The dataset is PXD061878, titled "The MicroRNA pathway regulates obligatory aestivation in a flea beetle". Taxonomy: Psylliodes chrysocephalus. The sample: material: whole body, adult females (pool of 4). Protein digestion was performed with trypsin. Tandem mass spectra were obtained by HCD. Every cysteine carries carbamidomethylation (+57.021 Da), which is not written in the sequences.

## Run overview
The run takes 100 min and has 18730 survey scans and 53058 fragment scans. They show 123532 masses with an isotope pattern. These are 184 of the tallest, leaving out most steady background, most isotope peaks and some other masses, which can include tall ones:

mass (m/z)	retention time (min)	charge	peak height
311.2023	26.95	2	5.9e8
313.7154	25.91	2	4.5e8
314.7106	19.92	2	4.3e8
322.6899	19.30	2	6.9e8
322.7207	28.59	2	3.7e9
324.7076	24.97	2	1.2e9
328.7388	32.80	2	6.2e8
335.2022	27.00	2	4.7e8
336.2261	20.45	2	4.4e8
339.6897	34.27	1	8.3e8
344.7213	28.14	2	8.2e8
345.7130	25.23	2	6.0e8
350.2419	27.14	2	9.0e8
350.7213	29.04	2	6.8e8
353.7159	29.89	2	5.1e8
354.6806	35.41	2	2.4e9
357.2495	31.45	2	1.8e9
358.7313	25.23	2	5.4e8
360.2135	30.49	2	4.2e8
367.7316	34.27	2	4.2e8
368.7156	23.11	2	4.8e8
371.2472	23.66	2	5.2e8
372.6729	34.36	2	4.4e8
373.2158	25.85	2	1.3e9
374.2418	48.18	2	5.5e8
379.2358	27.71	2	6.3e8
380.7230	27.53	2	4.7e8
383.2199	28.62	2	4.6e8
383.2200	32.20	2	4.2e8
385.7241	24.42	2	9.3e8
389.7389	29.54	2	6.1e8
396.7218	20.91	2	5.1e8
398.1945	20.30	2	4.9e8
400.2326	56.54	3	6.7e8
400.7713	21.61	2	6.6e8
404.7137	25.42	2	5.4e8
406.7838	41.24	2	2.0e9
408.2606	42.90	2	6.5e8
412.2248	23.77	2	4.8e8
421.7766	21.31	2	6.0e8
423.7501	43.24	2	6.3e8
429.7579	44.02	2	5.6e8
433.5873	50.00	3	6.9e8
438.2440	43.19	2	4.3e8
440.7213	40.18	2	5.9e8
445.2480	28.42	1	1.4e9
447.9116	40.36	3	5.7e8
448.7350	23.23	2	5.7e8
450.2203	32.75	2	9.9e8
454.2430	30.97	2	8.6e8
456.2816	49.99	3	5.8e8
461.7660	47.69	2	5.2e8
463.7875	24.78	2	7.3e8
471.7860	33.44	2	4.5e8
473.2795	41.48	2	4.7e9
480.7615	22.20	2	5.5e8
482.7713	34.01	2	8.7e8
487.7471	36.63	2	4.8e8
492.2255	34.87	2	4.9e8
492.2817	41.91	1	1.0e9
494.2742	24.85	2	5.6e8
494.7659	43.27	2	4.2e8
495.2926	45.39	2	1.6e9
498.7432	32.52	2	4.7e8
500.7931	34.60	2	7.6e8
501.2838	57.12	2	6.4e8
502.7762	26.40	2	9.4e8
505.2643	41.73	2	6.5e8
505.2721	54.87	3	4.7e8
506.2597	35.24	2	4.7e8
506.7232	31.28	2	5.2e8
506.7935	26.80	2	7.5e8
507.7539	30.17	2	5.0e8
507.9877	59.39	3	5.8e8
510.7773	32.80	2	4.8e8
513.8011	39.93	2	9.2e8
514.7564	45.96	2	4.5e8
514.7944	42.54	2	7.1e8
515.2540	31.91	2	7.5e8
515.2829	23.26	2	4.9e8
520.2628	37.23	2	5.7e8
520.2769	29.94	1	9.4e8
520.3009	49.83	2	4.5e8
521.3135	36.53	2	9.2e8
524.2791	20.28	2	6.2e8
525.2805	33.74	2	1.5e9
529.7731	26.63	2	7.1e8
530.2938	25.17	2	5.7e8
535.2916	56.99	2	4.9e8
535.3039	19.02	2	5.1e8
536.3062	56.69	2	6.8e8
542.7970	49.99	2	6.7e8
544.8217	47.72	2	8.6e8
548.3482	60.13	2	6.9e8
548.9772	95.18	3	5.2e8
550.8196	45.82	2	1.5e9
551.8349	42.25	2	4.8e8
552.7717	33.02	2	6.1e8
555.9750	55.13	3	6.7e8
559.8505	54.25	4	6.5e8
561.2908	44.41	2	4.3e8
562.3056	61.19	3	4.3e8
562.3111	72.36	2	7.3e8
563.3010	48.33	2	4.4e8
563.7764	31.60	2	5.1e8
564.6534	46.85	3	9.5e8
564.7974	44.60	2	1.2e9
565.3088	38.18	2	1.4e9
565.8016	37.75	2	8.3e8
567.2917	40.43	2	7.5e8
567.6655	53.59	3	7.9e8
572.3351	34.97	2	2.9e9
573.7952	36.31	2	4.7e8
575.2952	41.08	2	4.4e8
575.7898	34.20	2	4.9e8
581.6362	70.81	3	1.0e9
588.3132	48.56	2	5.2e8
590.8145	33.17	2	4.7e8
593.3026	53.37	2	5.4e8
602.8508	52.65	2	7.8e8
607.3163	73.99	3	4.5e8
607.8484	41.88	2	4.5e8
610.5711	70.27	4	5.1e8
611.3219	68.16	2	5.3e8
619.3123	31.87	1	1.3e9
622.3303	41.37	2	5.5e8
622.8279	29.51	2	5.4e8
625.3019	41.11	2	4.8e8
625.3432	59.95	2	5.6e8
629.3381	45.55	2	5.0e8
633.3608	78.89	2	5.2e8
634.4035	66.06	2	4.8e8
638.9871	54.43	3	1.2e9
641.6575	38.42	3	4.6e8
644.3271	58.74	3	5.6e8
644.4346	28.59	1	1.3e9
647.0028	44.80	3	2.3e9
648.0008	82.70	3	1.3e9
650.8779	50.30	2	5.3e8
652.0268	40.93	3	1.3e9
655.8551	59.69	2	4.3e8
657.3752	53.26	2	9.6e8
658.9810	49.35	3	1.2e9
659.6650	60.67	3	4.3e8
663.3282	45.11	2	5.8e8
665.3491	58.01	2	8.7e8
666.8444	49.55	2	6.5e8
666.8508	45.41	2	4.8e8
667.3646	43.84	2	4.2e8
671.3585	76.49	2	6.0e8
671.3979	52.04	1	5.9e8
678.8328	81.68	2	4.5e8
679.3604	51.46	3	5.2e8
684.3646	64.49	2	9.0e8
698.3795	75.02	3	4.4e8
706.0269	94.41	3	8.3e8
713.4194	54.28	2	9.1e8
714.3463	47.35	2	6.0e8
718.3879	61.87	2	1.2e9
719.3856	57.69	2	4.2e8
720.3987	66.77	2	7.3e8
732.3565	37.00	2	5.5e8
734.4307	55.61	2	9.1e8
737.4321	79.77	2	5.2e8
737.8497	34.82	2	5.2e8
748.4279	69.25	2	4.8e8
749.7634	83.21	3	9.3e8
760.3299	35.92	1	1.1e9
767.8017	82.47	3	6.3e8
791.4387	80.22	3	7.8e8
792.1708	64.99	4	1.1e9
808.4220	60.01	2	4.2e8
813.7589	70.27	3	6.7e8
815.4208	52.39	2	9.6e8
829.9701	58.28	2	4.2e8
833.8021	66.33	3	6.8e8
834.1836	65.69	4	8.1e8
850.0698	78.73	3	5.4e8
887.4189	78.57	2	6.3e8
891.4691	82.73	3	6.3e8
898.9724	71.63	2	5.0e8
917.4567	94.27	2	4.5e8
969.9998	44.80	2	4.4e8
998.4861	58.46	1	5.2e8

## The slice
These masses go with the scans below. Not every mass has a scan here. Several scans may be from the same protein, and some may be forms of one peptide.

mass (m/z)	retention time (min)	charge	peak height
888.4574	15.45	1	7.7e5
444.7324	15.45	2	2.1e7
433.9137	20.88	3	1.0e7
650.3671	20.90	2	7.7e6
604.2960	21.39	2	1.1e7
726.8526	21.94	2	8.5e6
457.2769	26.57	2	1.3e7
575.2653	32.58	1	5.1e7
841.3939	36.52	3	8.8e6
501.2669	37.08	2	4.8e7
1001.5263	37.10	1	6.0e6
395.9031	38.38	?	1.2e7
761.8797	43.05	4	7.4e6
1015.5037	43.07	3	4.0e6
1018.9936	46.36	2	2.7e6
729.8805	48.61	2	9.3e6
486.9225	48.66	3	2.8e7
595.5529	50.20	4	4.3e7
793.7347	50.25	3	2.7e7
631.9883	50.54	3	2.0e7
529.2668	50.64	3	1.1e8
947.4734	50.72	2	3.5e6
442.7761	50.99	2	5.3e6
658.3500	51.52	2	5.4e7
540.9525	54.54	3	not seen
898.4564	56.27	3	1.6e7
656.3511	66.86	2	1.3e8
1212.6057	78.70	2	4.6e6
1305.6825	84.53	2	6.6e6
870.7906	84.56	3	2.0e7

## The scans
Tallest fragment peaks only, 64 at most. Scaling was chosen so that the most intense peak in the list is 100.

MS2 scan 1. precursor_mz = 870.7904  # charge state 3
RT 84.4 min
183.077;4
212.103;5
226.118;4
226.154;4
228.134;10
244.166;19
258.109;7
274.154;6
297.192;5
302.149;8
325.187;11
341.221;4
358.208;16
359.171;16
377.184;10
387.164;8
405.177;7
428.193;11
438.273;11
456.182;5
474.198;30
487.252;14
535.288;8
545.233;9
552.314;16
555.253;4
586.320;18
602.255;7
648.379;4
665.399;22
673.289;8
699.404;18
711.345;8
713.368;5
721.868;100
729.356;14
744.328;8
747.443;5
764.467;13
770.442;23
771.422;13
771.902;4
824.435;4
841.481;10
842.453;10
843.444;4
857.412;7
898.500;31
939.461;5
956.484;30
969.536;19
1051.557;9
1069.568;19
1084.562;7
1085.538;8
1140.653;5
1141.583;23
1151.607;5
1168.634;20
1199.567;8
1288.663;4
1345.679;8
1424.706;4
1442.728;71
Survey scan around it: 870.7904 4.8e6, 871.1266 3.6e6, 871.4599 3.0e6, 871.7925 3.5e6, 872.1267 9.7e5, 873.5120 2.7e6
Suggested sequence: EAGFPAGVLNIVPGFGDAGAALVENPK
Assignment confidence: 0.99
Alternatives: n/a
From: Aldehyde dehydrogenase domain-containing protein (PSYICH_LOCUS13986, A0A9P0GKG8)
Matched peaks:
y15++ 721.87
y15 1442.73
y9 898.50
b10 956.48
internal PGFGD 474.20
y12 1141.58
y7 770.44
b12 1168.63
b11 1069.57
y10 969.54
y2 244.17
y6 699.40
y5 586.32
internal PAGVLN 552.31
y3 358.21
internal PGFG 359.17
b8 729.36
y4 487.25
internal PAGVL 438.27
internal PAGV 325.19
internal LN 228.13
y8 841.48
a4 377.18
b11-H2O 1051.56
internal PGFGDA 545.23
y14 1345.68
b8-H2O 711.35
b4-H2O 387.16
internal GFP 302.15
y11 1084.56
b3 258.11
b4 405.18
b12-NH3 1151.61
b10-NH3 939.46
internal NP 212.10
b2-H2O 183.08
internal LNI 341.22
y15-H2O 1424.71
b6-H2O 555.25
y13 1288.66
internal PAG 226.12
b9-H2O 824.44
y2-H2O 226.15

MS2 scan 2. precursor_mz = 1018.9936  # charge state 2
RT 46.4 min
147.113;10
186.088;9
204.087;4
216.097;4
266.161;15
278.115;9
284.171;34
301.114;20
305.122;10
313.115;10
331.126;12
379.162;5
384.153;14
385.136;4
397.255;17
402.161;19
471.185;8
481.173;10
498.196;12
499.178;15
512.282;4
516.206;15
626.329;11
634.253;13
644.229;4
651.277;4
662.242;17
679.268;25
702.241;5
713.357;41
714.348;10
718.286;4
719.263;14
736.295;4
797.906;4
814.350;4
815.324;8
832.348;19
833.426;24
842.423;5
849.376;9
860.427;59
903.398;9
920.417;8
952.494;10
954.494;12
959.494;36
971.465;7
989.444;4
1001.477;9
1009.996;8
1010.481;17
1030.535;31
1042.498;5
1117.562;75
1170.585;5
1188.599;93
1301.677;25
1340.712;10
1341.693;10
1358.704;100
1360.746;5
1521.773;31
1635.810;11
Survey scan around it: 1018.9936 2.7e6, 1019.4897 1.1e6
Suggested sequence: ANDTNYGLASAVFSNDIHK
Assignment confidence: 0.90
Alternatives: n/a
From: Aldehyde dehydrogenase domain-containing protein (PSYICH_LOCUS13986, A0A9P0GKG8)
Matched peaks:
y13 1358.70
y11 1188.60
y10 1117.56
y7 860.43
y6 713.36
y8 959.49
y2 284.17
y14 1521.77
y9 1030.54
b6 679.27
y12 1301.68
b3 301.11
b8-NH3 832.35
b4 402.16
y3 397.26
b6-NH3 662.24
precursor-NH3++ 1010.48
y2-H2O 266.16
b5-NH3 499.18
b5 516.21
b7-NH3 719.26
b4-H2O 384.15
internal NDT 331.13
b5-H2O 498.20
y15 1635.81
y5 626.33
internal NDT-H2O 313.12
y1 147.11
b8 849.38
b2 186.09
internal NY 278.12
b9 920.42
internal TNY 379.16
y11-H2O 1170.59
y7-H2O 842.42
b7 736.30
b7-H2O 718.29
b4-NH3 385.14
internal TN 216.10
y4 512.28
a6 651.28

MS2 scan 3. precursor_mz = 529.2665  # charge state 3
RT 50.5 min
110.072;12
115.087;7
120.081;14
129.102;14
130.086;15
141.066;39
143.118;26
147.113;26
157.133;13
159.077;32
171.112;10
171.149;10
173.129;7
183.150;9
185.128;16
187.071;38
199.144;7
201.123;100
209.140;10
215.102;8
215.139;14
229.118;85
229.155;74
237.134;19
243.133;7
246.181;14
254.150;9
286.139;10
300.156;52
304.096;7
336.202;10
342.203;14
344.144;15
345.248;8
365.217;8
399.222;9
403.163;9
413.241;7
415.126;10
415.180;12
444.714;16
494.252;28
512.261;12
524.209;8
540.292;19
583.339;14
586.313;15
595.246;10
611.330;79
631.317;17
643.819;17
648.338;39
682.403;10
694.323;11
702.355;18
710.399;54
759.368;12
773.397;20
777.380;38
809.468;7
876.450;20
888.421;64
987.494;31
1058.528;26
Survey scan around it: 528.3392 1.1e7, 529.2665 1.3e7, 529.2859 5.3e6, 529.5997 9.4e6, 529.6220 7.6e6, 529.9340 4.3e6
Suggested sequence: ADIDLAVDAAHEAFK
Assignment confidence: 0.99
Alternatives: n/a
From: Aldehyde dehydrogenase domain-containing protein (PSYICH_LOCUS13986, A0A9P0GKG8)
Matched peaks:
y8 888.42
b3 300.16
b2 187.07
a2 159.08
y9 987.49
y4 494.25
y10 1058.53
y1 147.11
y7 773.40
y6 702.36
y5 631.32
y12++ 643.82
y8++ 444.71
y1-NH3 130.09
internal DID 344.14
y11++ 586.31
internal IDL 342.20
Imm-F 120.08
y1-H2O 129.10
b4 415.18
Imm-H 110.07
internal AVD 286.14
internal DLAV 399.22
y3 365.22
internal IDLA 413.24
Looks chimeric with: HVVFGAVVEGMDVVK (3+), giving b2 237.13, y2 246.18, b3 336.20, y3 345.25, b5 540.29, b6 611.33, y6 648.34, b7 710.40, y7 777.38, b8 809.47, y8 876.45

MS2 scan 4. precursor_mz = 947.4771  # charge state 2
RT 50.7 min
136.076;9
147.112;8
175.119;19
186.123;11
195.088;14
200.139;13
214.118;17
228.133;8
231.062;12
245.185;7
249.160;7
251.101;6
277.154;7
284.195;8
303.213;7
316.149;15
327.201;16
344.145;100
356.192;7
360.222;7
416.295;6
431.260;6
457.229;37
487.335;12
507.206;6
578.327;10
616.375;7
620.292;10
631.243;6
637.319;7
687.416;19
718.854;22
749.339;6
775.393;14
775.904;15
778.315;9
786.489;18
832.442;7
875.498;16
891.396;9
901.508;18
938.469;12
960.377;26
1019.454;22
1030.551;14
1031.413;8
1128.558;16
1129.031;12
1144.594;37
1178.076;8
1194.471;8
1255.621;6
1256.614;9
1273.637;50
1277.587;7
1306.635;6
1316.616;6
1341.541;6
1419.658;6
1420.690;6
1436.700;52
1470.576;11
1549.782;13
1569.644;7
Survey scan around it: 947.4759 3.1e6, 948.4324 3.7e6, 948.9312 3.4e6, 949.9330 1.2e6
Suggested sequence: HGSEGYFLQPTVFANVK
Assignment confidence: 0.90
Alternatives: n/a
From: Aldehyde dehydrogenase domain-containing protein (PSYICH_LOCUS13986, A0A9P0GKG8)
Matched peaks:
b9 1019.45
y8 875.50
b2 195.09
precursor-H2O++ 938.47
y5 578.33
Imm-Y 136.08
b7 778.32
b8 891.40
y1 147.11
y3 360.22
y4 431.26
b12 1316.62
b6 631.24
Looks chimeric with: DDILYENEDVAEALKR (2+), giving y1 175.12, b2 231.06, y2 303.21, b3 344.15, y3 416.30, b4 457.23, y4 487.34, y5 616.38, b5 620.29, y6 687.42, y8 901.51, y9 1030.55, y10 1144.59, y11 1273.64, y12 1436.70, y13 1549.78

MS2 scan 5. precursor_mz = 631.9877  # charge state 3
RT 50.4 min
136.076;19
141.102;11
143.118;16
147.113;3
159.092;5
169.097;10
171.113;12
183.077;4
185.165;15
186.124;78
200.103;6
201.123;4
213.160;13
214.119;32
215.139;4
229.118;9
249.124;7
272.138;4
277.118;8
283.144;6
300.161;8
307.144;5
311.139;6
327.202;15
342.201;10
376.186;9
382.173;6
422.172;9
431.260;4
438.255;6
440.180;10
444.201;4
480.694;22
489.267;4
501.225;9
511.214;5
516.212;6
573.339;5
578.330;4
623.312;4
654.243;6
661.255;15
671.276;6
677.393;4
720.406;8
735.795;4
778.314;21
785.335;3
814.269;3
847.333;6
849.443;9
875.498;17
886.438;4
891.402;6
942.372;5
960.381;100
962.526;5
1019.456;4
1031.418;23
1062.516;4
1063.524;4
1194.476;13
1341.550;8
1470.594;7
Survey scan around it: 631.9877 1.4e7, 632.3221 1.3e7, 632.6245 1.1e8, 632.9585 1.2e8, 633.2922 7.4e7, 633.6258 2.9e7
Same neutral mass as scan 4, in a different charge state and at about the same time. Recurring here: that scan's b7, b8, b9, y1, y4, y5 and y8.
Suggested sequence: HGSEGYFLQPTVFANVK
Assignment confidence: 0.90
Alternatives: n/a
From: Aldehyde dehydrogenase domain-containing protein (PSYICH_LOCUS13986, A0A9P0GKG8)
Matched peaks:
b7 778.31
Imm-Y 136.08
y8 875.50
b9-H2O++ 501.23
b8 891.40
y8++ 438.26
y5 578.33
b9 1019.46
y4 431.26
y6 677.39
y1 147.11
Looks chimeric with: GIEIEFAQNLK (2+), giving b2 171.11, y5 573.34, y6 720.41, y7 849.44, y8 962.53

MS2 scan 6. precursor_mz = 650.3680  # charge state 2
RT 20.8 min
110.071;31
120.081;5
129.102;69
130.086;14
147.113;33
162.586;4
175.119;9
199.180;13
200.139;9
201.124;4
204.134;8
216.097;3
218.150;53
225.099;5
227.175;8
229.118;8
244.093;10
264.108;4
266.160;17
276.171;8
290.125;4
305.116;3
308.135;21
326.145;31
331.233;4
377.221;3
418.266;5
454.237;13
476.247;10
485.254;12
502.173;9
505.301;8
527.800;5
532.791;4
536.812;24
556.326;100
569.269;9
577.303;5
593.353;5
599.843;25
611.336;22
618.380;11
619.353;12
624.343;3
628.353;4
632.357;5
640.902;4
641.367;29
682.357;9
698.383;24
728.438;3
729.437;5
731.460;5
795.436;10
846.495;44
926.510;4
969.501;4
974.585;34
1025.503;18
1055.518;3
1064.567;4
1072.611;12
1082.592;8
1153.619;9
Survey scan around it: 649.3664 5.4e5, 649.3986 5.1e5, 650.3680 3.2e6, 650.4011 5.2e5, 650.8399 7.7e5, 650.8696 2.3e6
Suggested sequence: TSHKDILSSIAK
Assignment confidence: 0.99
Alternatives: n/a
From: ATP synthase subunit alpha (PSYICH_LOCUS15136, A0A9P0DC57)
Matched peaks:
y10++ 556.33
y1-H2O 129.10
y2 218.15
y8 846.50
y9 974.59
y1 147.11
b3 326.15
Imm-H 110.07
precursor-H2O++ 641.37
y11++ 599.84
b3-H2O 308.14
internal HK 266.16
y1-NH3 130.09
internal IL-CO 199.18
b4 454.24
b9++ 485.25
y6 618.38
b7 795.44
b9-H2O++ 476.25
b11 1153.62
b5 569.27
b6 682.36
y2-H2O 200.14
internal IL 227.18
y5 505.30
internal DI 229.12
b10 1082.59
y7 731.46
internal SH 225.10
y4 418.27
b9 969.50
y3 331.23
b10-H2O 1064.57
b10-H2O++ 532.79
y2-NH3 201.12

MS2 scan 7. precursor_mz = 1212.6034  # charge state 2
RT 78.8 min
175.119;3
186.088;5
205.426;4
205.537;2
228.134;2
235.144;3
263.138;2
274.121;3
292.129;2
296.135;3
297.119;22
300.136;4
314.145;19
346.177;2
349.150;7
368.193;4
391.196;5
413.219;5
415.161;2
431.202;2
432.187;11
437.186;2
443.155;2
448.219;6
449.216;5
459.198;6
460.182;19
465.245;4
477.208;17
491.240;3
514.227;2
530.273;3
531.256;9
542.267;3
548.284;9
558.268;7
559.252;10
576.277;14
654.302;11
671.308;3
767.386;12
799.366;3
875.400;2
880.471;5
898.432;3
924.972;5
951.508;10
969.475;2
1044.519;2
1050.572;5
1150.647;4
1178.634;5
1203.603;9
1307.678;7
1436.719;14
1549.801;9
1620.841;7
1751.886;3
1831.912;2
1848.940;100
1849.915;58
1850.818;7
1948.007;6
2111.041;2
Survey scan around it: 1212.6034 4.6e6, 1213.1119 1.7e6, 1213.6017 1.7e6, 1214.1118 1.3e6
Suggested sequence: QGQYVPMAIEEQVAIIYCGVR
Assignment confidence: 0.99
Alternatives: n/a
From: ATP synthase subunit alpha (PSYICH_LOCUS15136, A0A9P0DC57)
Matched peaks:
y16 1848.94
b3-NH3 297.12
b3 314.15
b4-NH3 460.18
b4 477.21
y12 1436.72
b5 576.28
y6 767.39
y5 654.30
y8 951.51
b5-NH3 559.25
a5 548.28
y13 1549.80
precursor-H2O++ 1203.60
internal GQY 349.15
b5-H2O 558.27
y14 1620.84
y11 1307.68
internal GQYV 448.22
b4-H2O 459.20
y17 1948.01
y10 1178.63
y7 880.47
y9 1050.57
a4 449.22
internal PMAI 413.22
y16++ 924.97
b2 186.09
internal QYV 391.20
internal PMA 300.14
y4 491.24
internal YV-CO 235.14
y1 175.12
b3-H2O 296.14
y15 1751.89
internal PMAIEE 671.31
internal PMAIE 542.27
internal QY 292.13
internal YV 263.14
internal IYC 437.19
b8 875.40
y16-NH3 1831.91
internal QV 228.13

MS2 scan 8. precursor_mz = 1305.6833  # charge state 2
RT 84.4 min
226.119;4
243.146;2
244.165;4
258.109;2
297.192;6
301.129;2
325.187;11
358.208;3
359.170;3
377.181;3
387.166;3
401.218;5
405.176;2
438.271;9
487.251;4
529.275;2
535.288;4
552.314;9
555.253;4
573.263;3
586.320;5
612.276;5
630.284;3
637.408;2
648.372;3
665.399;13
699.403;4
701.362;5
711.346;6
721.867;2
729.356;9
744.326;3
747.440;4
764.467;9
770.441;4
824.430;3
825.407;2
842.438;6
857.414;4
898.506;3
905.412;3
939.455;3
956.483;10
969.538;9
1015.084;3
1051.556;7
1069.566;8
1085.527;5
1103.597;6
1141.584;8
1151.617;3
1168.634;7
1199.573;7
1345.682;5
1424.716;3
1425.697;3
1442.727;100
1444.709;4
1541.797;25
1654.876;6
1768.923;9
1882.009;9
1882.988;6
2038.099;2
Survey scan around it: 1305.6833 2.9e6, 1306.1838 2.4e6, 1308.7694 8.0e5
Same neutral mass as scan 1, in a different charge state and at about the same time. Recurring here: that scan's y6, y7, y9, y10, y12, y14, y15 and y15++.
Suggested sequence: EAGFPAGVLNIVPGFGDAGAALVENPK
Assignment confidence: 0.99
Alternatives: n/a
From: Aldehyde dehydrogenase domain-containing protein (PSYICH_LOCUS13986, A0A9P0GKG8)
Matched peaks:
y15 1442.73
y16 1541.80
internal PAGV 325.19
b10 956.48
y19 1882.01
y18 1768.92
b8 729.36
internal PAGVL 438.27
y10 969.54
internal PAGVLN 552.31
b11 1069.57
y12 1141.58
b12 1168.63
b11-H2O 1051.56
y17 1654.88
y23++ 1103.60
b8-H2O 711.35
b9 842.44
y14 1345.68
y5 586.32
internal VPGF 401.22
b7-H2O 612.28
a8 701.36
y2 244.17
b6-H2O 555.25
y7 770.44
internal PAG 226.12
y4 487.25
y6 699.40
a4 377.18
y15-NH3 1425.70
y3 358.21
b10-NH3 939.46
b4-H2O 387.17
b7 630.28
b12-NH3 1151.62
y9 898.51
y15-H2O 1424.72
b9-H2O 824.43
b6 573.26
internal PGFG 359.17
b3 258.11
b4 405.18
y15++ 721.87
y21 2038.10

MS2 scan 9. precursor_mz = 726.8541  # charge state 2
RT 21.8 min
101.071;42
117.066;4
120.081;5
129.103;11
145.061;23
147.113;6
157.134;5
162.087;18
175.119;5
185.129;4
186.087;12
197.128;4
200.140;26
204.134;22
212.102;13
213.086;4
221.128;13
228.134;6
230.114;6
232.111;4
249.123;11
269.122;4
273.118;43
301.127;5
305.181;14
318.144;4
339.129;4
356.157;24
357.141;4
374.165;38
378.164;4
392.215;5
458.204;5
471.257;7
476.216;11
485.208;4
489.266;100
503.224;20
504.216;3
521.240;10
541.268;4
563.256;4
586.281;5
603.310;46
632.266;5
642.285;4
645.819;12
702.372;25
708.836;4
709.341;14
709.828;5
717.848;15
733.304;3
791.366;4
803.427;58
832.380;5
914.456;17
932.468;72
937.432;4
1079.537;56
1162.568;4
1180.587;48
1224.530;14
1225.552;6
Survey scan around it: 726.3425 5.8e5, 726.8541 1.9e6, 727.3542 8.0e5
Suggested sequence: SGQTFETVNPSTGK
Assignment confidence: 0.99
Alternatives: n/a
From: Aldehyde dehydrogenase domain-containing protein (PSYICH_LOCUS13986, A0A9P0GKG8)
Matched peaks:
y5 489.27
y9 932.47
y8 803.43
y10 1079.54
y11 1180.59
y6 603.31
b3 273.12
Imm-Q 101.07
b4 374.17
y7 702.37
b4-H2O 356.16
b2 145.06
y2 204.13
b5-H2O 503.22
y9-H2O 914.46
precursor-H2O++ 717.85
y3 305.18
internal TF-CO 221.13
internal NP 212.10
internal GQ 186.09
y12-H2O++ 645.82
y1-H2O 129.10
internal TF 249.12
b5 521.24
y5-H2O 471.26
internal QT 230.11
y1 147.11
y6-NH3 586.28
Imm-F 120.08
y4 392.22
b8-H2O 832.38
b6-H2O 632.27
internal TFE 378.16
b4-NH3 357.14
a2 117.07
y11-H2O 1162.57
b5-NH3 504.22
b7-H2O 733.30

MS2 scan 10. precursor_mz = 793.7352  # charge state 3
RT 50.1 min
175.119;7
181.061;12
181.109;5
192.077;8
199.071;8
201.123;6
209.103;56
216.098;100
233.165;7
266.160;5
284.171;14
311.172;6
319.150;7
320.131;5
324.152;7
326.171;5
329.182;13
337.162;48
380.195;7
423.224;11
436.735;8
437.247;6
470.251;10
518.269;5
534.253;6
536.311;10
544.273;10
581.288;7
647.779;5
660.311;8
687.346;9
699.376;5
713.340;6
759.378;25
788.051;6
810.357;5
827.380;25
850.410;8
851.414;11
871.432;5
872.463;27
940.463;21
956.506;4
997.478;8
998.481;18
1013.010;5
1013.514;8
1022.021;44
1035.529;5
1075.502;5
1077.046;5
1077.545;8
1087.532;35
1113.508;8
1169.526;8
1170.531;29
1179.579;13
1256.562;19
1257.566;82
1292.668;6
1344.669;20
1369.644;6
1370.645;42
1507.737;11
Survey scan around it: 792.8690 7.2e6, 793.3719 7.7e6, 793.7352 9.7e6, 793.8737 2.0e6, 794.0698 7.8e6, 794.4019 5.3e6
Suggested sequence: AHQPPEVLYSGIFINNEWHK
Assignment confidence: 0.99
Alternatives: n/a
From: Aldehyde dehydrogenase domain-containing protein (PSYICH_LOCUS13986, A0A9P0GKG8)
Matched peaks:
b2 209.10
b3 337.16
y17++ 1022.02
y8 1087.53
b8 872.46
y6 827.38
b7 759.38
y7 940.46
y11 1344.67
y2 284.17
b11 1179.58
internal PPEV 423.22
y12 1507.74
internal PPEVL 536.31
y8++ 544.27
y3 470.25
y18-NH3++ 1077.55
b8++ 436.74
b6 660.31
y17-NH3++ 1013.51
b7++ 380.20
b3-H2O 319.15
y4-H2O 581.29
y5 713.34
b12 1292.67
y2-H2O 266.16
b9 1035.53
b9++ 518.27
internal PEV 326.17
y18-H2O++ 1077.05
internal PPEVLY 699.38
a2 181.11
y17-H2O++ 1013.01
y6-NH3 810.36

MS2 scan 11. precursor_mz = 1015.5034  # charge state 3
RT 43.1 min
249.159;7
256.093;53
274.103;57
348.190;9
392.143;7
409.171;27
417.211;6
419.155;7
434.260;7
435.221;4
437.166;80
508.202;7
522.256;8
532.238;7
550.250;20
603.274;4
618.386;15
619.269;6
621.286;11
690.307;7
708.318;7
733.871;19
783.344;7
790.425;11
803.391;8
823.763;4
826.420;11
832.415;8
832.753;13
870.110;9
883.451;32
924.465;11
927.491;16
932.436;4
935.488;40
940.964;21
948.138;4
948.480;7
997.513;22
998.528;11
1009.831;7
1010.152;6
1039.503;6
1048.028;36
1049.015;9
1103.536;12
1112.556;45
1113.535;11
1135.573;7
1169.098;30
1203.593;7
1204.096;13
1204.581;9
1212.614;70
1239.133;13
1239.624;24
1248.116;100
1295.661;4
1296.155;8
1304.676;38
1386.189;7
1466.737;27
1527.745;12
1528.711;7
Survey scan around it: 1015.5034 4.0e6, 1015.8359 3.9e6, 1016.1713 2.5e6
Suggested sequence: DSAYIASLETLDNGKPYAHAHGDLATSVK
Assignment confidence: 0.99
Alternatives: n/a
From: Aldehyde dehydrogenase domain-containing protein (PSYICH_LOCUS13986, A0A9P0GKG8)
Matched peaks:
y24++ 1248.12
b4 437.17
y23++ 1212.61
b3 274.10
b3-H2O 256.09
y21++ 1112.56
y25++ 1304.68
y20++ 1048.03
y17++ 883.45
y22++ 1169.10
a4 409.17
y14 1466.74
y24-NH3++ 1239.62
y19++ 997.51
y18++ 940.96
b5 550.25
y14++ 733.87
y9 927.49
y6 618.39
y23-NH3++ 1204.10
y24-H2O++ 1239.13
y21-H2O++ 1103.54
y10 998.53
b6 621.29
y16++ 826.42
y8 790.43
y26+++ 924.47
internal AYI 348.19
a5 522.26
b8-H2O 803.39
y25-NH3++ 1296.16
y23-H2O++ 1203.59
b7-H2O 690.31
b7 708.32
y11 1135.57
y26++ 1386.19
y4 434.26
precursor-NH3+++ 1009.83
b5-H2O 532.24
b4-H2O 419.16
y20-NH3++ 1039.50
b9-H2O 932.44
b6-H2O 603.27
y25-H2O++ 1295.66
internal SAYI 435.22

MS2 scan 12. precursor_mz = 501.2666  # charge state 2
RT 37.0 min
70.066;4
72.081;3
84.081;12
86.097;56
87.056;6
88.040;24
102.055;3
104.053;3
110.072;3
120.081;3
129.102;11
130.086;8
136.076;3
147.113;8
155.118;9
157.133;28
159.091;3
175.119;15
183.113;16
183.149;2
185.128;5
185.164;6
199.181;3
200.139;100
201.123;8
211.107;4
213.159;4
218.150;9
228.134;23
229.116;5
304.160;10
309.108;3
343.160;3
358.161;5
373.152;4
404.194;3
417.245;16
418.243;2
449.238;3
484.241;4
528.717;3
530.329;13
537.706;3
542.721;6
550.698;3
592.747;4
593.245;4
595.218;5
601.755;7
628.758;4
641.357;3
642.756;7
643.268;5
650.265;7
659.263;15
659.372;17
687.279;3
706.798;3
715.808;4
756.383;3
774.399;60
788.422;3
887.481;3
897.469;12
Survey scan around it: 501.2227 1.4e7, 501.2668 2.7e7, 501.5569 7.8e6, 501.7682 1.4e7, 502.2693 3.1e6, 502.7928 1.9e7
Suggested sequence: NLDELIER
Assignment confidence: 0.99
Alternatives: n/a
From: Aldehyde dehydrogenase domain-containing protein (PSYICH_LOCUS13986, A0A9P0GKG8)
Matched peaks:
a2 200.14
y6 774.40
Imm-L/I 86.10
Imm-D 88.04
b2 228.13
y5 659.37
y3 417.25
y1 175.12
y4 530.33
y2 304.16
internal LD-CO 201.12
a1 87.06
internal LDE 358.16
internal LD 229.12
b2-NH3 211.11
y5-H2O 641.36
y6-H2O 756.38
b3 343.16
Imm-E 102.06
y7 887.48

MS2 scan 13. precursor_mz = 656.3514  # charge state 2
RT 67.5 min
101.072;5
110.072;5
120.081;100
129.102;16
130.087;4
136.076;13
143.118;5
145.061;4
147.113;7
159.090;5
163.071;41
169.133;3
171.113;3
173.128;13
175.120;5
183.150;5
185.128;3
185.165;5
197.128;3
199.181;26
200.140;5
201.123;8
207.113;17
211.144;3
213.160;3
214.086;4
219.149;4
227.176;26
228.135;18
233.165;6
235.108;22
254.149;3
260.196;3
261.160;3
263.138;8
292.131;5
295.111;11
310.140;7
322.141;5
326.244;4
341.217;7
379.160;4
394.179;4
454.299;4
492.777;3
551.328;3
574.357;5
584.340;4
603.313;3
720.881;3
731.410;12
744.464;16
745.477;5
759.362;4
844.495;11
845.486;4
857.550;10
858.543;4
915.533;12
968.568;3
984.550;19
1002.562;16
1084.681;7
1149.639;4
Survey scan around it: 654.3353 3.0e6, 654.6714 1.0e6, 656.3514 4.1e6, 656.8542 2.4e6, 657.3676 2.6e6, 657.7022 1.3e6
Suggested sequence: KLVQDFLASFSG
Assignment confidence: 0.99
Alternatives: n/a
From: ATP synthase subunit alpha (PSYICH_LOCUS15136, A0A9P0DC57)
Matched peaks:
Imm-F 120.08
y2 163.07
internal SF 235.11
b9-H2O 984.55
internal VQ 228.14
internal SF-CO 207.11
b9 1002.56
b8 915.53
b6 731.41
b7 844.50
y3 310.14
internal LVQ 341.22
internal FL-CO 233.17
internal VQ-CO 200.14
Imm-Q 101.07
internal LV-CO 185.17
internal SFS 322.14
y3-H2O 292.13
b10 1149.64
b5 584.34
y2-H2O 145.06
y4-H2O 379.16
b9-H2O++ 492.78
internal LV 213.16
internal LA 185.13
internal FL 261.16

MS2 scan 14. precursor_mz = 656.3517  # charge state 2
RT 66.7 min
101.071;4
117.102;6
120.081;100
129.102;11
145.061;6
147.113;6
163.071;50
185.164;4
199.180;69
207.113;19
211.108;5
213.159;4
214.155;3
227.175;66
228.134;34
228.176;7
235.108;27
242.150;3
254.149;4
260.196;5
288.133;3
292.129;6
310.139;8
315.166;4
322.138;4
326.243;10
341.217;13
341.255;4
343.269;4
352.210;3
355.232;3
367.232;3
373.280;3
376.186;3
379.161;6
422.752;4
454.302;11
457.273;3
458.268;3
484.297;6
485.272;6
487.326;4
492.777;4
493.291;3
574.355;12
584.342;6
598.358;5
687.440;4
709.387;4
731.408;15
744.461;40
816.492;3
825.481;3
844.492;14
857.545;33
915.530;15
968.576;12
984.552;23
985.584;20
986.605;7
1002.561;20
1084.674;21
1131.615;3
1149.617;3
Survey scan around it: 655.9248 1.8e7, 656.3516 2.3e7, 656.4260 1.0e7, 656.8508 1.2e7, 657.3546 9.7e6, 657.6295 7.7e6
The same precursor as scan 13. The peaks in common include that scan's b5, b6, b7, b8, b9, y2 and y3.
Suggested sequence: KLVQDFLASFSG
Assignment confidence: 0.99
Alternatives: n/a
From: ATP synthase subunit alpha (PSYICH_LOCUS15136, A0A9P0DC57)
Matched peaks:
Imm-F 120.08
y2 163.07
b9-H2O 984.55
b9 1002.56
b8 915.53
b6 731.41
b7 844.49
internal LVQ 341.22
y3 310.14
y3-H2O 292.13
b5 584.34
y4-H2O 379.16
y2-H2O 145.06
internal SFS 322.14
b9-H2O++ 492.78
b7++ 422.75
b3 341.26
Imm-Q 101.07
b8++ 458.27
b10-H2O 1131.62
a7 816.49
internal DFL 376.19

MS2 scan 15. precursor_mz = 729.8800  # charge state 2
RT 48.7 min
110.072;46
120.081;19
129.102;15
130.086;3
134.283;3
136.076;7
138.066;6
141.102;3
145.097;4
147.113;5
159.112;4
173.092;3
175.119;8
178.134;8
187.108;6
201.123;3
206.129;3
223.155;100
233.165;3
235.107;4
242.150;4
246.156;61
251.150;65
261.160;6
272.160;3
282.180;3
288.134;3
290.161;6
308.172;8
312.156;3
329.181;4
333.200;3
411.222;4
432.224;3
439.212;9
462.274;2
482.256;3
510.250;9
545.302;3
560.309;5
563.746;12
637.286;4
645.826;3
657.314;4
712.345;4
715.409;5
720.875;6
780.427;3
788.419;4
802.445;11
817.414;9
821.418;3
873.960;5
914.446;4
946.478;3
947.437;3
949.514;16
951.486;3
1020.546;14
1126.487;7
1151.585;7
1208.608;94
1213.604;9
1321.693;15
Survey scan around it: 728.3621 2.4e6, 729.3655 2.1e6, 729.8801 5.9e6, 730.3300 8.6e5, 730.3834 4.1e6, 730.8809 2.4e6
Suggested sequence: HIGMAFSGLIADAR
Assignment confidence: 0.99
Alternatives: n/a
From: Proteasome subunit alpha type (PSYICH_LOCUS2210, A0A9P0CDY8)
Matched peaks:
a2 223.16
y12 1208.61
b2 251.15
y2 246.16
Imm-H 110.07
Imm-F 120.08
y9 949.51
y13 1321.69
y10 1020.55
y8 802.45
b12 1213.60
b4 439.21
b5 510.25
b3 308.17
y1 175.12
y11 1151.59
b3-H2O 290.16
precursor-H2O++ 720.88
y7 715.41
internal FS 235.11
b6 657.31
y5 545.30
y4 432.22
a5 482.26

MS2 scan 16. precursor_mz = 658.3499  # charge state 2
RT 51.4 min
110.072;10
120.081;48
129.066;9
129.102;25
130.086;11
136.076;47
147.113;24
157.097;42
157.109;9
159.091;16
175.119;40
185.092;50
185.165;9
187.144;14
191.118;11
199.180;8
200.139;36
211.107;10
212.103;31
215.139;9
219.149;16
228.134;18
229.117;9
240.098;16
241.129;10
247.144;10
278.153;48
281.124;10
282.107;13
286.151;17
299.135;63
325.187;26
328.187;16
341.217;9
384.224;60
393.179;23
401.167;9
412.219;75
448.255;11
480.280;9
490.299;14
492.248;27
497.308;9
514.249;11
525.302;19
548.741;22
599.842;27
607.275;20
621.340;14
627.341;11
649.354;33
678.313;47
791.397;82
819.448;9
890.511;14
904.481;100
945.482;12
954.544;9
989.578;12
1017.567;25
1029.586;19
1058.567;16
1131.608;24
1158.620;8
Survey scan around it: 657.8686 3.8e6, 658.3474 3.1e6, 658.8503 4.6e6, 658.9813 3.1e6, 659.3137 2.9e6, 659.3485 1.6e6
Suggested sequence: SPNIILADVDMK
Assignment confidence: 0.99
Alternatives: n/a
From: Aldehyde dehydrogenase domain-containing protein (PSYICH_LOCUS13986, A0A9P0GKG8)
Matched peaks:
y8 904.48
y7 791.40
b4 412.22
b3 299.14
a4 384.22
b2 185.09
y2 278.15
y6 678.31
a2 157.10
internal NI-CO 200.14
internal PN 212.10
y4 492.25
internal PNI 325.19
y1-H2O 129.10
y9 1017.57
y1 147.11
y10 1131.61
y3 393.18
y5 607.28
b5 525.30
internal NI 228.13
b3-NH3 282.11
y1-NH3 130.09
b3-H2O 281.12
internal NII 341.22
internal ADVD 401.17
a5 497.31

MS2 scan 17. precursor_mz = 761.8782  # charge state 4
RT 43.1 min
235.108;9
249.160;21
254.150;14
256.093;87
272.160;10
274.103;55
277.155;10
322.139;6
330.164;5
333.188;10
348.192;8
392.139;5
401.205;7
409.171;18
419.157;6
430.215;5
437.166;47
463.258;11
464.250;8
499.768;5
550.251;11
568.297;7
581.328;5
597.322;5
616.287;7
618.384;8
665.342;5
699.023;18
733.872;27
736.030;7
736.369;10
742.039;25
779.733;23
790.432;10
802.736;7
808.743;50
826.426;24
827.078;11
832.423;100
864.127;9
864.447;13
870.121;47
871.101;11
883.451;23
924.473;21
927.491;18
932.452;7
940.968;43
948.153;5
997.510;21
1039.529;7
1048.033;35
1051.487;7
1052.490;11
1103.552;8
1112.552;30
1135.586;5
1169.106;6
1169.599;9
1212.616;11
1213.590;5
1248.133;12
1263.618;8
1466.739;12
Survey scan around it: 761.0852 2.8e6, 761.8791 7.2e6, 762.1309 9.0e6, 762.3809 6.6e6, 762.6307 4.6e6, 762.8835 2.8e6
The same neutral mass as scan 11, in a different charge state and at about the same time. Recurring here: scan 11's y18++, y19++, y20++, y21++, y22++, y23++, y24++ and y26+++.
Suggested sequence: DSAYIASLETLDNGKPYAHAHGDLATSVK
Assignment confidence: 0.99
Alternatives: n/a
From: Aldehyde dehydrogenase domain-containing protein (PSYICH_LOCUS13986, A0A9P0GKG8)
Matched peaks:
y24+++ 832.42
b3-H2O 256.09
b3 274.10
y23+++ 808.74
y25+++ 870.12
b4 437.17
y18++ 940.97
y20++ 1048.03
y21++ 1112.55
y14++ 733.87
y21+++ 742.04
y16++ 826.43
y22+++ 779.73
y17++ 883.45
y26+++ 924.47
y19++ 997.51
internal YI-CO 249.16
y9 927.49
y20+++ 699.02
a4 409.17
internal IAS-H2O 254.15
y14 1466.74
y24++ 1248.13
b5 550.25
y23++ 1212.62
y8 790.43
internal IAS 272.16
internal YI 277.16
internal AY 235.11
y22++ iso1 1169.60
y6 618.38
internal AYI 348.19
y9++ 464.25
y21-H2O++ 1103.55
internal ASLE 401.21
y20-NH3++ 1039.53
b10 1051.49
y11++ 568.30
internal SAY 322.14
y22++ 1169.11
b4-H2O 419.16
internal SLE 330.16
y10++ 499.77
y27+++ 948.15
y11 1135.59
y19+++ 665.34

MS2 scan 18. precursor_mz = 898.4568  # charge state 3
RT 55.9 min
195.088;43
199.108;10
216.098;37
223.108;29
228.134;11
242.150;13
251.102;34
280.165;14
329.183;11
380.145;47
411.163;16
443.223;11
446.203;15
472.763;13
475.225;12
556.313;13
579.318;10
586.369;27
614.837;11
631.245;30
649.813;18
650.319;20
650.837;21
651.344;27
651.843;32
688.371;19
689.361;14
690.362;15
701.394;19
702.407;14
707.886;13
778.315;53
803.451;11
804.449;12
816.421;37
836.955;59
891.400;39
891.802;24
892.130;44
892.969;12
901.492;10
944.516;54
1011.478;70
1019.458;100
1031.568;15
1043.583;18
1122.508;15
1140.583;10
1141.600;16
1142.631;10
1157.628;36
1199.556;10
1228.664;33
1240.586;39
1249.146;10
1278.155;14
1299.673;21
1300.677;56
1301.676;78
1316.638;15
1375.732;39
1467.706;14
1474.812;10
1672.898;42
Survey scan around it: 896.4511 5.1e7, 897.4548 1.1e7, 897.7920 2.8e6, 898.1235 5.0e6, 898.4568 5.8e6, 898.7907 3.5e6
Suggested sequence: HGSEGYFLQPTVFANVKDDNIIAR as its M+2 isotope
Assignment confidence: 0.99
Alternatives: n/a
From: Aldehyde dehydrogenase domain-containing protein (PSYICH_LOCUS13986, A0A9P0GKG8)
Matched peaks:
b9 1019.46
y15++ 836.96
y8 944.52
b7 778.32
b2 195.09
y15 1672.90
y12 1375.73
b8 891.40
y7 816.42
y10 1157.63
y11 1228.66
b6 631.25
y5 586.37
b12-H2O++ iso1 650.32
y6 701.39
y12++ 688.37
b12-H2O++ 649.81
y9 1043.58
b4 411.16
b12 1316.64
b8++ 446.20
y8++ 472.76
internal LQ 242.15
internal NI 228.13
y11++ 614.84
y22++ 1249.15
b11-H2O 1199.56
y10++ 579.32
y13 1474.81
internal PT 199.11

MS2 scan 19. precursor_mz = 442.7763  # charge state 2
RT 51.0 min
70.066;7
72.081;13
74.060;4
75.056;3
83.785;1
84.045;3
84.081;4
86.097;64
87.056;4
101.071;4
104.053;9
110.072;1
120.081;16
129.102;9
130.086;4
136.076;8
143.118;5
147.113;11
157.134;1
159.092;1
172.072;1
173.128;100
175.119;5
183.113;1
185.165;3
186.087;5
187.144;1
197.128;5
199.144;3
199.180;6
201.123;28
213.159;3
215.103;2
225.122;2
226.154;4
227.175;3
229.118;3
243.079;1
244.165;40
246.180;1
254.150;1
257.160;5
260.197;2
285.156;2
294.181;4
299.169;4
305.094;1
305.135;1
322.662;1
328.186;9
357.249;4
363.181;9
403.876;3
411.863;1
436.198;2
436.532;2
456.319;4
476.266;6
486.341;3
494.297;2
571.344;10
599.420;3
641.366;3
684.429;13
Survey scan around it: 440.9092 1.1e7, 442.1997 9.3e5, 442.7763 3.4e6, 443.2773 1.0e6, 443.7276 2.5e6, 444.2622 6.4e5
Suggested sequence: SLIDVLPK
Assignment confidence: 0.99
Alternatives: n/a
From: Evolutionarily conserved signaling intermediate in Toll pathway, mitochondrial (PSYICH_LOCUS6716, A0A9P0CNI1)
Matched peaks:
a2 173.13
Imm-L/I 86.10
y2 244.17
b2 201.12
Imm-V 72.08
y6 684.43
y1 147.11
y5 571.34
y1-H2O 129.10
internal IDV 328.19
Imm-P 70.07
internal LI-CO 199.18
y4 456.32
Imm-K-NH3 84.08
y2-H2O 226.15
y3 357.25
y1-NH3 130.09
internal VL-CO 185.17
internal ID 229.12
internal VL 213.16
internal LI 227.18
internal DV 215.10
b2-H2O 183.11

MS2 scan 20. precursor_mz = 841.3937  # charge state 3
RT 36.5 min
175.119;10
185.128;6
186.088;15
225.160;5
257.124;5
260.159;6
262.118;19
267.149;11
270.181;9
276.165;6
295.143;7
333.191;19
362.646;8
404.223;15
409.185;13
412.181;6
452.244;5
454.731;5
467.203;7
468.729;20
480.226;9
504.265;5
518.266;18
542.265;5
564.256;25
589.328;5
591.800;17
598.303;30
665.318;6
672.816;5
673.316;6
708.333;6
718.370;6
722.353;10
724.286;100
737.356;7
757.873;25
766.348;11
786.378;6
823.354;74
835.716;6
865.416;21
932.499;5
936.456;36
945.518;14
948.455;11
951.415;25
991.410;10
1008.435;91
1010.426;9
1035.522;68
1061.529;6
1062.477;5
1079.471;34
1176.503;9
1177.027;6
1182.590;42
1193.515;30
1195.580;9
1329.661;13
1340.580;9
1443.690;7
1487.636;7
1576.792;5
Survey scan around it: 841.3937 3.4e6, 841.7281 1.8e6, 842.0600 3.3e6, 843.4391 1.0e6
Suggested sequence: VAVENSHQAVFFNAGQVCCAGTR
Assignment confidence: 0.99
Alternatives: n/a
From: Aldehyde dehydrogenase domain-containing protein (PSYICH_LOCUS13986, A0A9P0GKG8)
Matched peaks:
y6 724.29
y9 1008.44
y7 823.35
b10 1035.52
b11 1182.59
b9 936.46
y10 1079.47
y11 1193.52
b14++ 757.87
y5 564.26
y8 951.42
b8 865.42
b9++ 468.73
y3 333.19
internal FN 262.12
b10++ 518.27
b11++ 591.80
internal NA 186.09
y4 404.22
b12 1329.66
internal FFN 409.19
internal FF-CO 267.15
y9-NH3 991.41
b13++ 722.35
y1 175.12
y12 1340.58
b3 270.18
internal FFNA 480.23
y6++ 362.65
y8-H2O++ 467.20
b13 1443.69
b7 737.36
internal FF 295.14
y7++ 412.18
precursor-NH3+++ 835.72
y2 276.17
b15++ 786.38
internal AGQ 257.12
y19++ 1062.48

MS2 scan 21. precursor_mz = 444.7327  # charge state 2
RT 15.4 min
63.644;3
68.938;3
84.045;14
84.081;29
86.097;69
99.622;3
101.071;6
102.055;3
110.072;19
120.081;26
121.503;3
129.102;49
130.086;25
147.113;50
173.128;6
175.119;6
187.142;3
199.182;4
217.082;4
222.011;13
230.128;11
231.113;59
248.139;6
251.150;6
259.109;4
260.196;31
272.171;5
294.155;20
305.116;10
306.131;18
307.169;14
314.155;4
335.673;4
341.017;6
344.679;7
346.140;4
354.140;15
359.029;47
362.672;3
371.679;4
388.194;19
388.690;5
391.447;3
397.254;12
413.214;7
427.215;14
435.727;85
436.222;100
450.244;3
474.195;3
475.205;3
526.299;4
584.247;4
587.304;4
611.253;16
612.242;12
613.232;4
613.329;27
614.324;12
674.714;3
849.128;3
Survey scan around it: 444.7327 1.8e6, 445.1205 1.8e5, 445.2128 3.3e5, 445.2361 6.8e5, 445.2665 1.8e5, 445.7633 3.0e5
Suggested sequence: QFSEHIK
Assignment confidence: 0.95
Alternatives: n/a
From: ATP synthase subunit alpha (PSYICH_LOCUS15136, A0A9P0DC57)
Matched peaks:
precursor-NH3++ 436.22
precursor-H2O++ 435.73
Imm-L/I 86.10
y1 147.11
y1-H2O 129.10
y2 260.20
Imm-K-NH3 84.08
y5 613.33
Imm-F 120.08
y1-NH3 130.09
Imm-H 110.07
b5-H2O++ 306.13
b5-H2O 611.25
internal SEH 354.14
Imm-E-H2O 84.05
y5++ 307.17
b5-NH3 612.24
y3 397.25
a1 101.07
internal HI 251.15
a2 248.14
b2-NH3 259.11
internal SE 217.08
b6++ 371.68
y4 526.30
b3-NH3 346.14
Imm-E 102.06
b4-H2O 474.20
b6-H2O++ 362.67

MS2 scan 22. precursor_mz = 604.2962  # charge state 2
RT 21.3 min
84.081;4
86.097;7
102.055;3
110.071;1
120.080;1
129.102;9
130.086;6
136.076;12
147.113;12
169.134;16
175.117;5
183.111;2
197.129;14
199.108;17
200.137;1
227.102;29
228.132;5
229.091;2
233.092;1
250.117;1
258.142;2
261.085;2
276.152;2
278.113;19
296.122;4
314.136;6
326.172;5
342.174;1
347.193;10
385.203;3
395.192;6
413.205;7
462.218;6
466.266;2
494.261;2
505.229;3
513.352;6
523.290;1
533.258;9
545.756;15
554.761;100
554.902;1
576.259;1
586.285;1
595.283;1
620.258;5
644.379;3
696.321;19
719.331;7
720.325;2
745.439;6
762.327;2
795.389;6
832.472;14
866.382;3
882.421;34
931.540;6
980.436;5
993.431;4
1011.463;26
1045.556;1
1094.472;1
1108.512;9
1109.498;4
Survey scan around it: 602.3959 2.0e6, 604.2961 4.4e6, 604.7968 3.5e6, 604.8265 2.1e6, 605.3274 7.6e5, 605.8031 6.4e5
Suggested sequence: VPESVYADAEK
Assignment confidence: 0.99
Alternatives: n/a
From: Proteasome subunit alpha type (PSYICH_LOCUS2210, A0A9P0CDY8)
Matched peaks:
y10++ 554.76
y8 882.42
internal PE 227.10
y9 1011.46
y6 696.32
internal PE-CO 199.11
a2 169.13
y10-H2O++ 545.76
b2 197.13
Imm-Y 136.08
y1 147.11
y3 347.19
y10 1108.51
y1-H2O 129.10
y5 533.26
b4 413.21
y7 795.39
internal PES 314.14
y4 462.22
b4-H2O 395.19
y1-NH3 130.09
b3 326.17
Imm-K-NH3 84.08
internal PES-H2O 296.12
Imm-E 102.06
b5-H2O 494.26
y2 276.15
y2-H2O 258.14

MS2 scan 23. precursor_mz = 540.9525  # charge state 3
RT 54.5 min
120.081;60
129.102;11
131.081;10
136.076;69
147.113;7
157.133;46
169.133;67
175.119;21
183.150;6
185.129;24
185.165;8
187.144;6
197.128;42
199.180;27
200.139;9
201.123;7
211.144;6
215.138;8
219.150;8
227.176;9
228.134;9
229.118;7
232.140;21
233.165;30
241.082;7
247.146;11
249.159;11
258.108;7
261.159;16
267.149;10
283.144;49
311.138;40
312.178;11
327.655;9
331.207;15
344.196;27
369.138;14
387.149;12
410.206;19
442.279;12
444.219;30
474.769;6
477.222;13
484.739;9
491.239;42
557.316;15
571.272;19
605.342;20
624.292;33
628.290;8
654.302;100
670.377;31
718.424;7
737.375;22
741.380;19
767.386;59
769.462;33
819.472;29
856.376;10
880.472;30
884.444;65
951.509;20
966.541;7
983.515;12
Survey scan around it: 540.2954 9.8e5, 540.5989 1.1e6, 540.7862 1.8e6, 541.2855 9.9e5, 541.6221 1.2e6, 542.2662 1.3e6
Against scan 7, this peptide measures about 803.36 Da lighter. The peaks in common include that scan's y1, y4, y5, y6, y7 and y8.
Suggested sequence: AIEEQVAIIYCGVR
Assignment confidence: 0.99
Alternatives: n/a
From: ATP synthase subunit alpha (PSYICH_LOCUS15136, A0A9P0DC57)
Matched peaks:
y5 654.30
Imm-Y 136.08
y6 767.39
a2 157.13
y4 491.24
y7 880.47
b2 185.13
y1 175.12
y8 951.51
b5 571.27
b7 741.38
y3 331.21
internal EEQ-H2O 369.14
internal EEQ 387.15
y5++ 327.66

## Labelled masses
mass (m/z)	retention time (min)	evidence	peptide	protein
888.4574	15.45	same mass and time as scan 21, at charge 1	QFSEHIK	ATP synthase subunit alpha (A0A9P0DC57)
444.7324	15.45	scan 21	QFSEHIK	ATP synthase subunit alpha (A0A9P0DC57)
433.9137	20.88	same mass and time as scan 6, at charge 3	TSHKDILSSIAK	ATP synthase subunit alpha (A0A9P0DC57)
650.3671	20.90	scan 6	TSHKDILSSIAK	ATP synthase subunit alpha (A0A9P0DC57)
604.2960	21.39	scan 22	VPESVYADAEK	Proteasome subunit alpha type (A0A9P0CDY8)
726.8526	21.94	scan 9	SGQTFETVNPSTGK	Aldehyde dehydrogenase domain-containing protein (A0A9P0GKG8)
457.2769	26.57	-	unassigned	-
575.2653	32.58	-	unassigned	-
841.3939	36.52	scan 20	VAVENSHQAVFFNAGQVCCAGTR	Aldehyde dehydrogenase domain-containing protein (A0A9P0GKG8)
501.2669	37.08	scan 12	NLDELIER	Aldehyde dehydrogenase domain-containing protein (A0A9P0GKG8)
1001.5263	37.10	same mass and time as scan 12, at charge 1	NLDELIER	Aldehyde dehydrogenase domain-containing protein (A0A9P0GKG8)
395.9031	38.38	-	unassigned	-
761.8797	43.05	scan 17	DSAYIASLETLDNGKPYAHAHGDLATSVK	Aldehyde dehydrogenase domain-containing protein (A0A9P0GKG8)
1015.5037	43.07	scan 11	DSAYIASLETLDNGKPYAHAHGDLATSVK	Aldehyde dehydrogenase domain-containing protein (A0A9P0GKG8)
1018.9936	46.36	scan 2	ANDTNYGLASAVFSNDIHK	Aldehyde dehydrogenase domain-containing protein (A0A9P0GKG8)
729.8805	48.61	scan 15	HIGMAFSGLIADAR	Proteasome subunit alpha type (A0A9P0CDY8)
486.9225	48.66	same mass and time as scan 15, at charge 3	HIGMAFSGLIADAR	Proteasome subunit alpha type (A0A9P0CDY8)
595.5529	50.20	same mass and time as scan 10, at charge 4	AHQPPEVLYSGIFINNEWHK	Aldehyde dehydrogenase domain-containing protein (A0A9P0GKG8)
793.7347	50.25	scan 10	AHQPPEVLYSGIFINNEWHK	Aldehyde dehydrogenase domain-containing protein (A0A9P0GKG8)
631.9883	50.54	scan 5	HGSEGYFLQPTVFANVK	Aldehyde dehydrogenase domain-containing protein (A0A9P0GKG8)
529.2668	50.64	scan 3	ADIDLAVDAAHEAFK	Aldehyde dehydrogenase domain-containing protein (A0A9P0GKG8)
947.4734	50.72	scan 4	HGSEGYFLQPTVFANVK	Aldehyde dehydrogenase domain-containing protein (A0A9P0GKG8)
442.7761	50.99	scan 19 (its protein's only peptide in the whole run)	SLIDVLPK	Evolutionarily conserved signaling intermediate in Toll pathway, mitochondrial (A0A9P0CNI1) (rests on one peptide)
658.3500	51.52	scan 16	SPNIILADVDMK	Aldehyde dehydrogenase domain-containing protein (A0A9P0GKG8)
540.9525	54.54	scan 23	AIEEQVAIIYCGVR	ATP synthase subunit alpha (A0A9P0DC57)
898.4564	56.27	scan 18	HGSEGYFLQPTVFANVKDDNIIAR as its M+2 isotope	Aldehyde dehydrogenase domain-containing protein (A0A9P0GKG8)
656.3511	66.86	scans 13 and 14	KLVQDFLASFSG	ATP synthase subunit alpha (A0A9P0DC57)
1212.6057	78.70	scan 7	QGQYVPMAIEEQVAIIYCGVR	ATP synthase subunit alpha (A0A9P0DC57)
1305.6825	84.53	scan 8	EAGFPAGVLNIVPGFGDAGAALVENPK	Aldehyde dehydrogenase domain-containing protein (A0A9P0GKG8)
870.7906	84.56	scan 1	EAGFPAGVLNIVPGFGDAGAALVENPK	Aldehyde dehydrogenase domain-containing protein (A0A9P0GKG8)

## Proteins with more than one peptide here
- Scans 1, 2, 3, 4, 5, 8, 9, 10, 11, 12, 16, 17, 18 and 20: 11 peptides of Aldehyde dehydrogenase domain-containing protein (PSYICH_LOCUS13986, A0A9P0GKG8). These scans cover residues 25-44, 47-60, 71-85, 112-140, 223-249, 285-319, 386-409 and 424-450 of its 512 residues.
- Scans 6, 7, 13, 14, 21 and 23: 5 peptides of ATP synthase subunit alpha (PSYICH_LOCUS15136, A0A9P0DC57). These scans cover residues 471-491, 508-526 and 540-551 of its 551 residues.
- Scans 15 and 22: 2 peptides of Proteasome subunit alpha type (PSYICH_LOCUS2210, A0A9P0CDY8). These scans cover residues 73-86 and 227-237 of its 254 residues.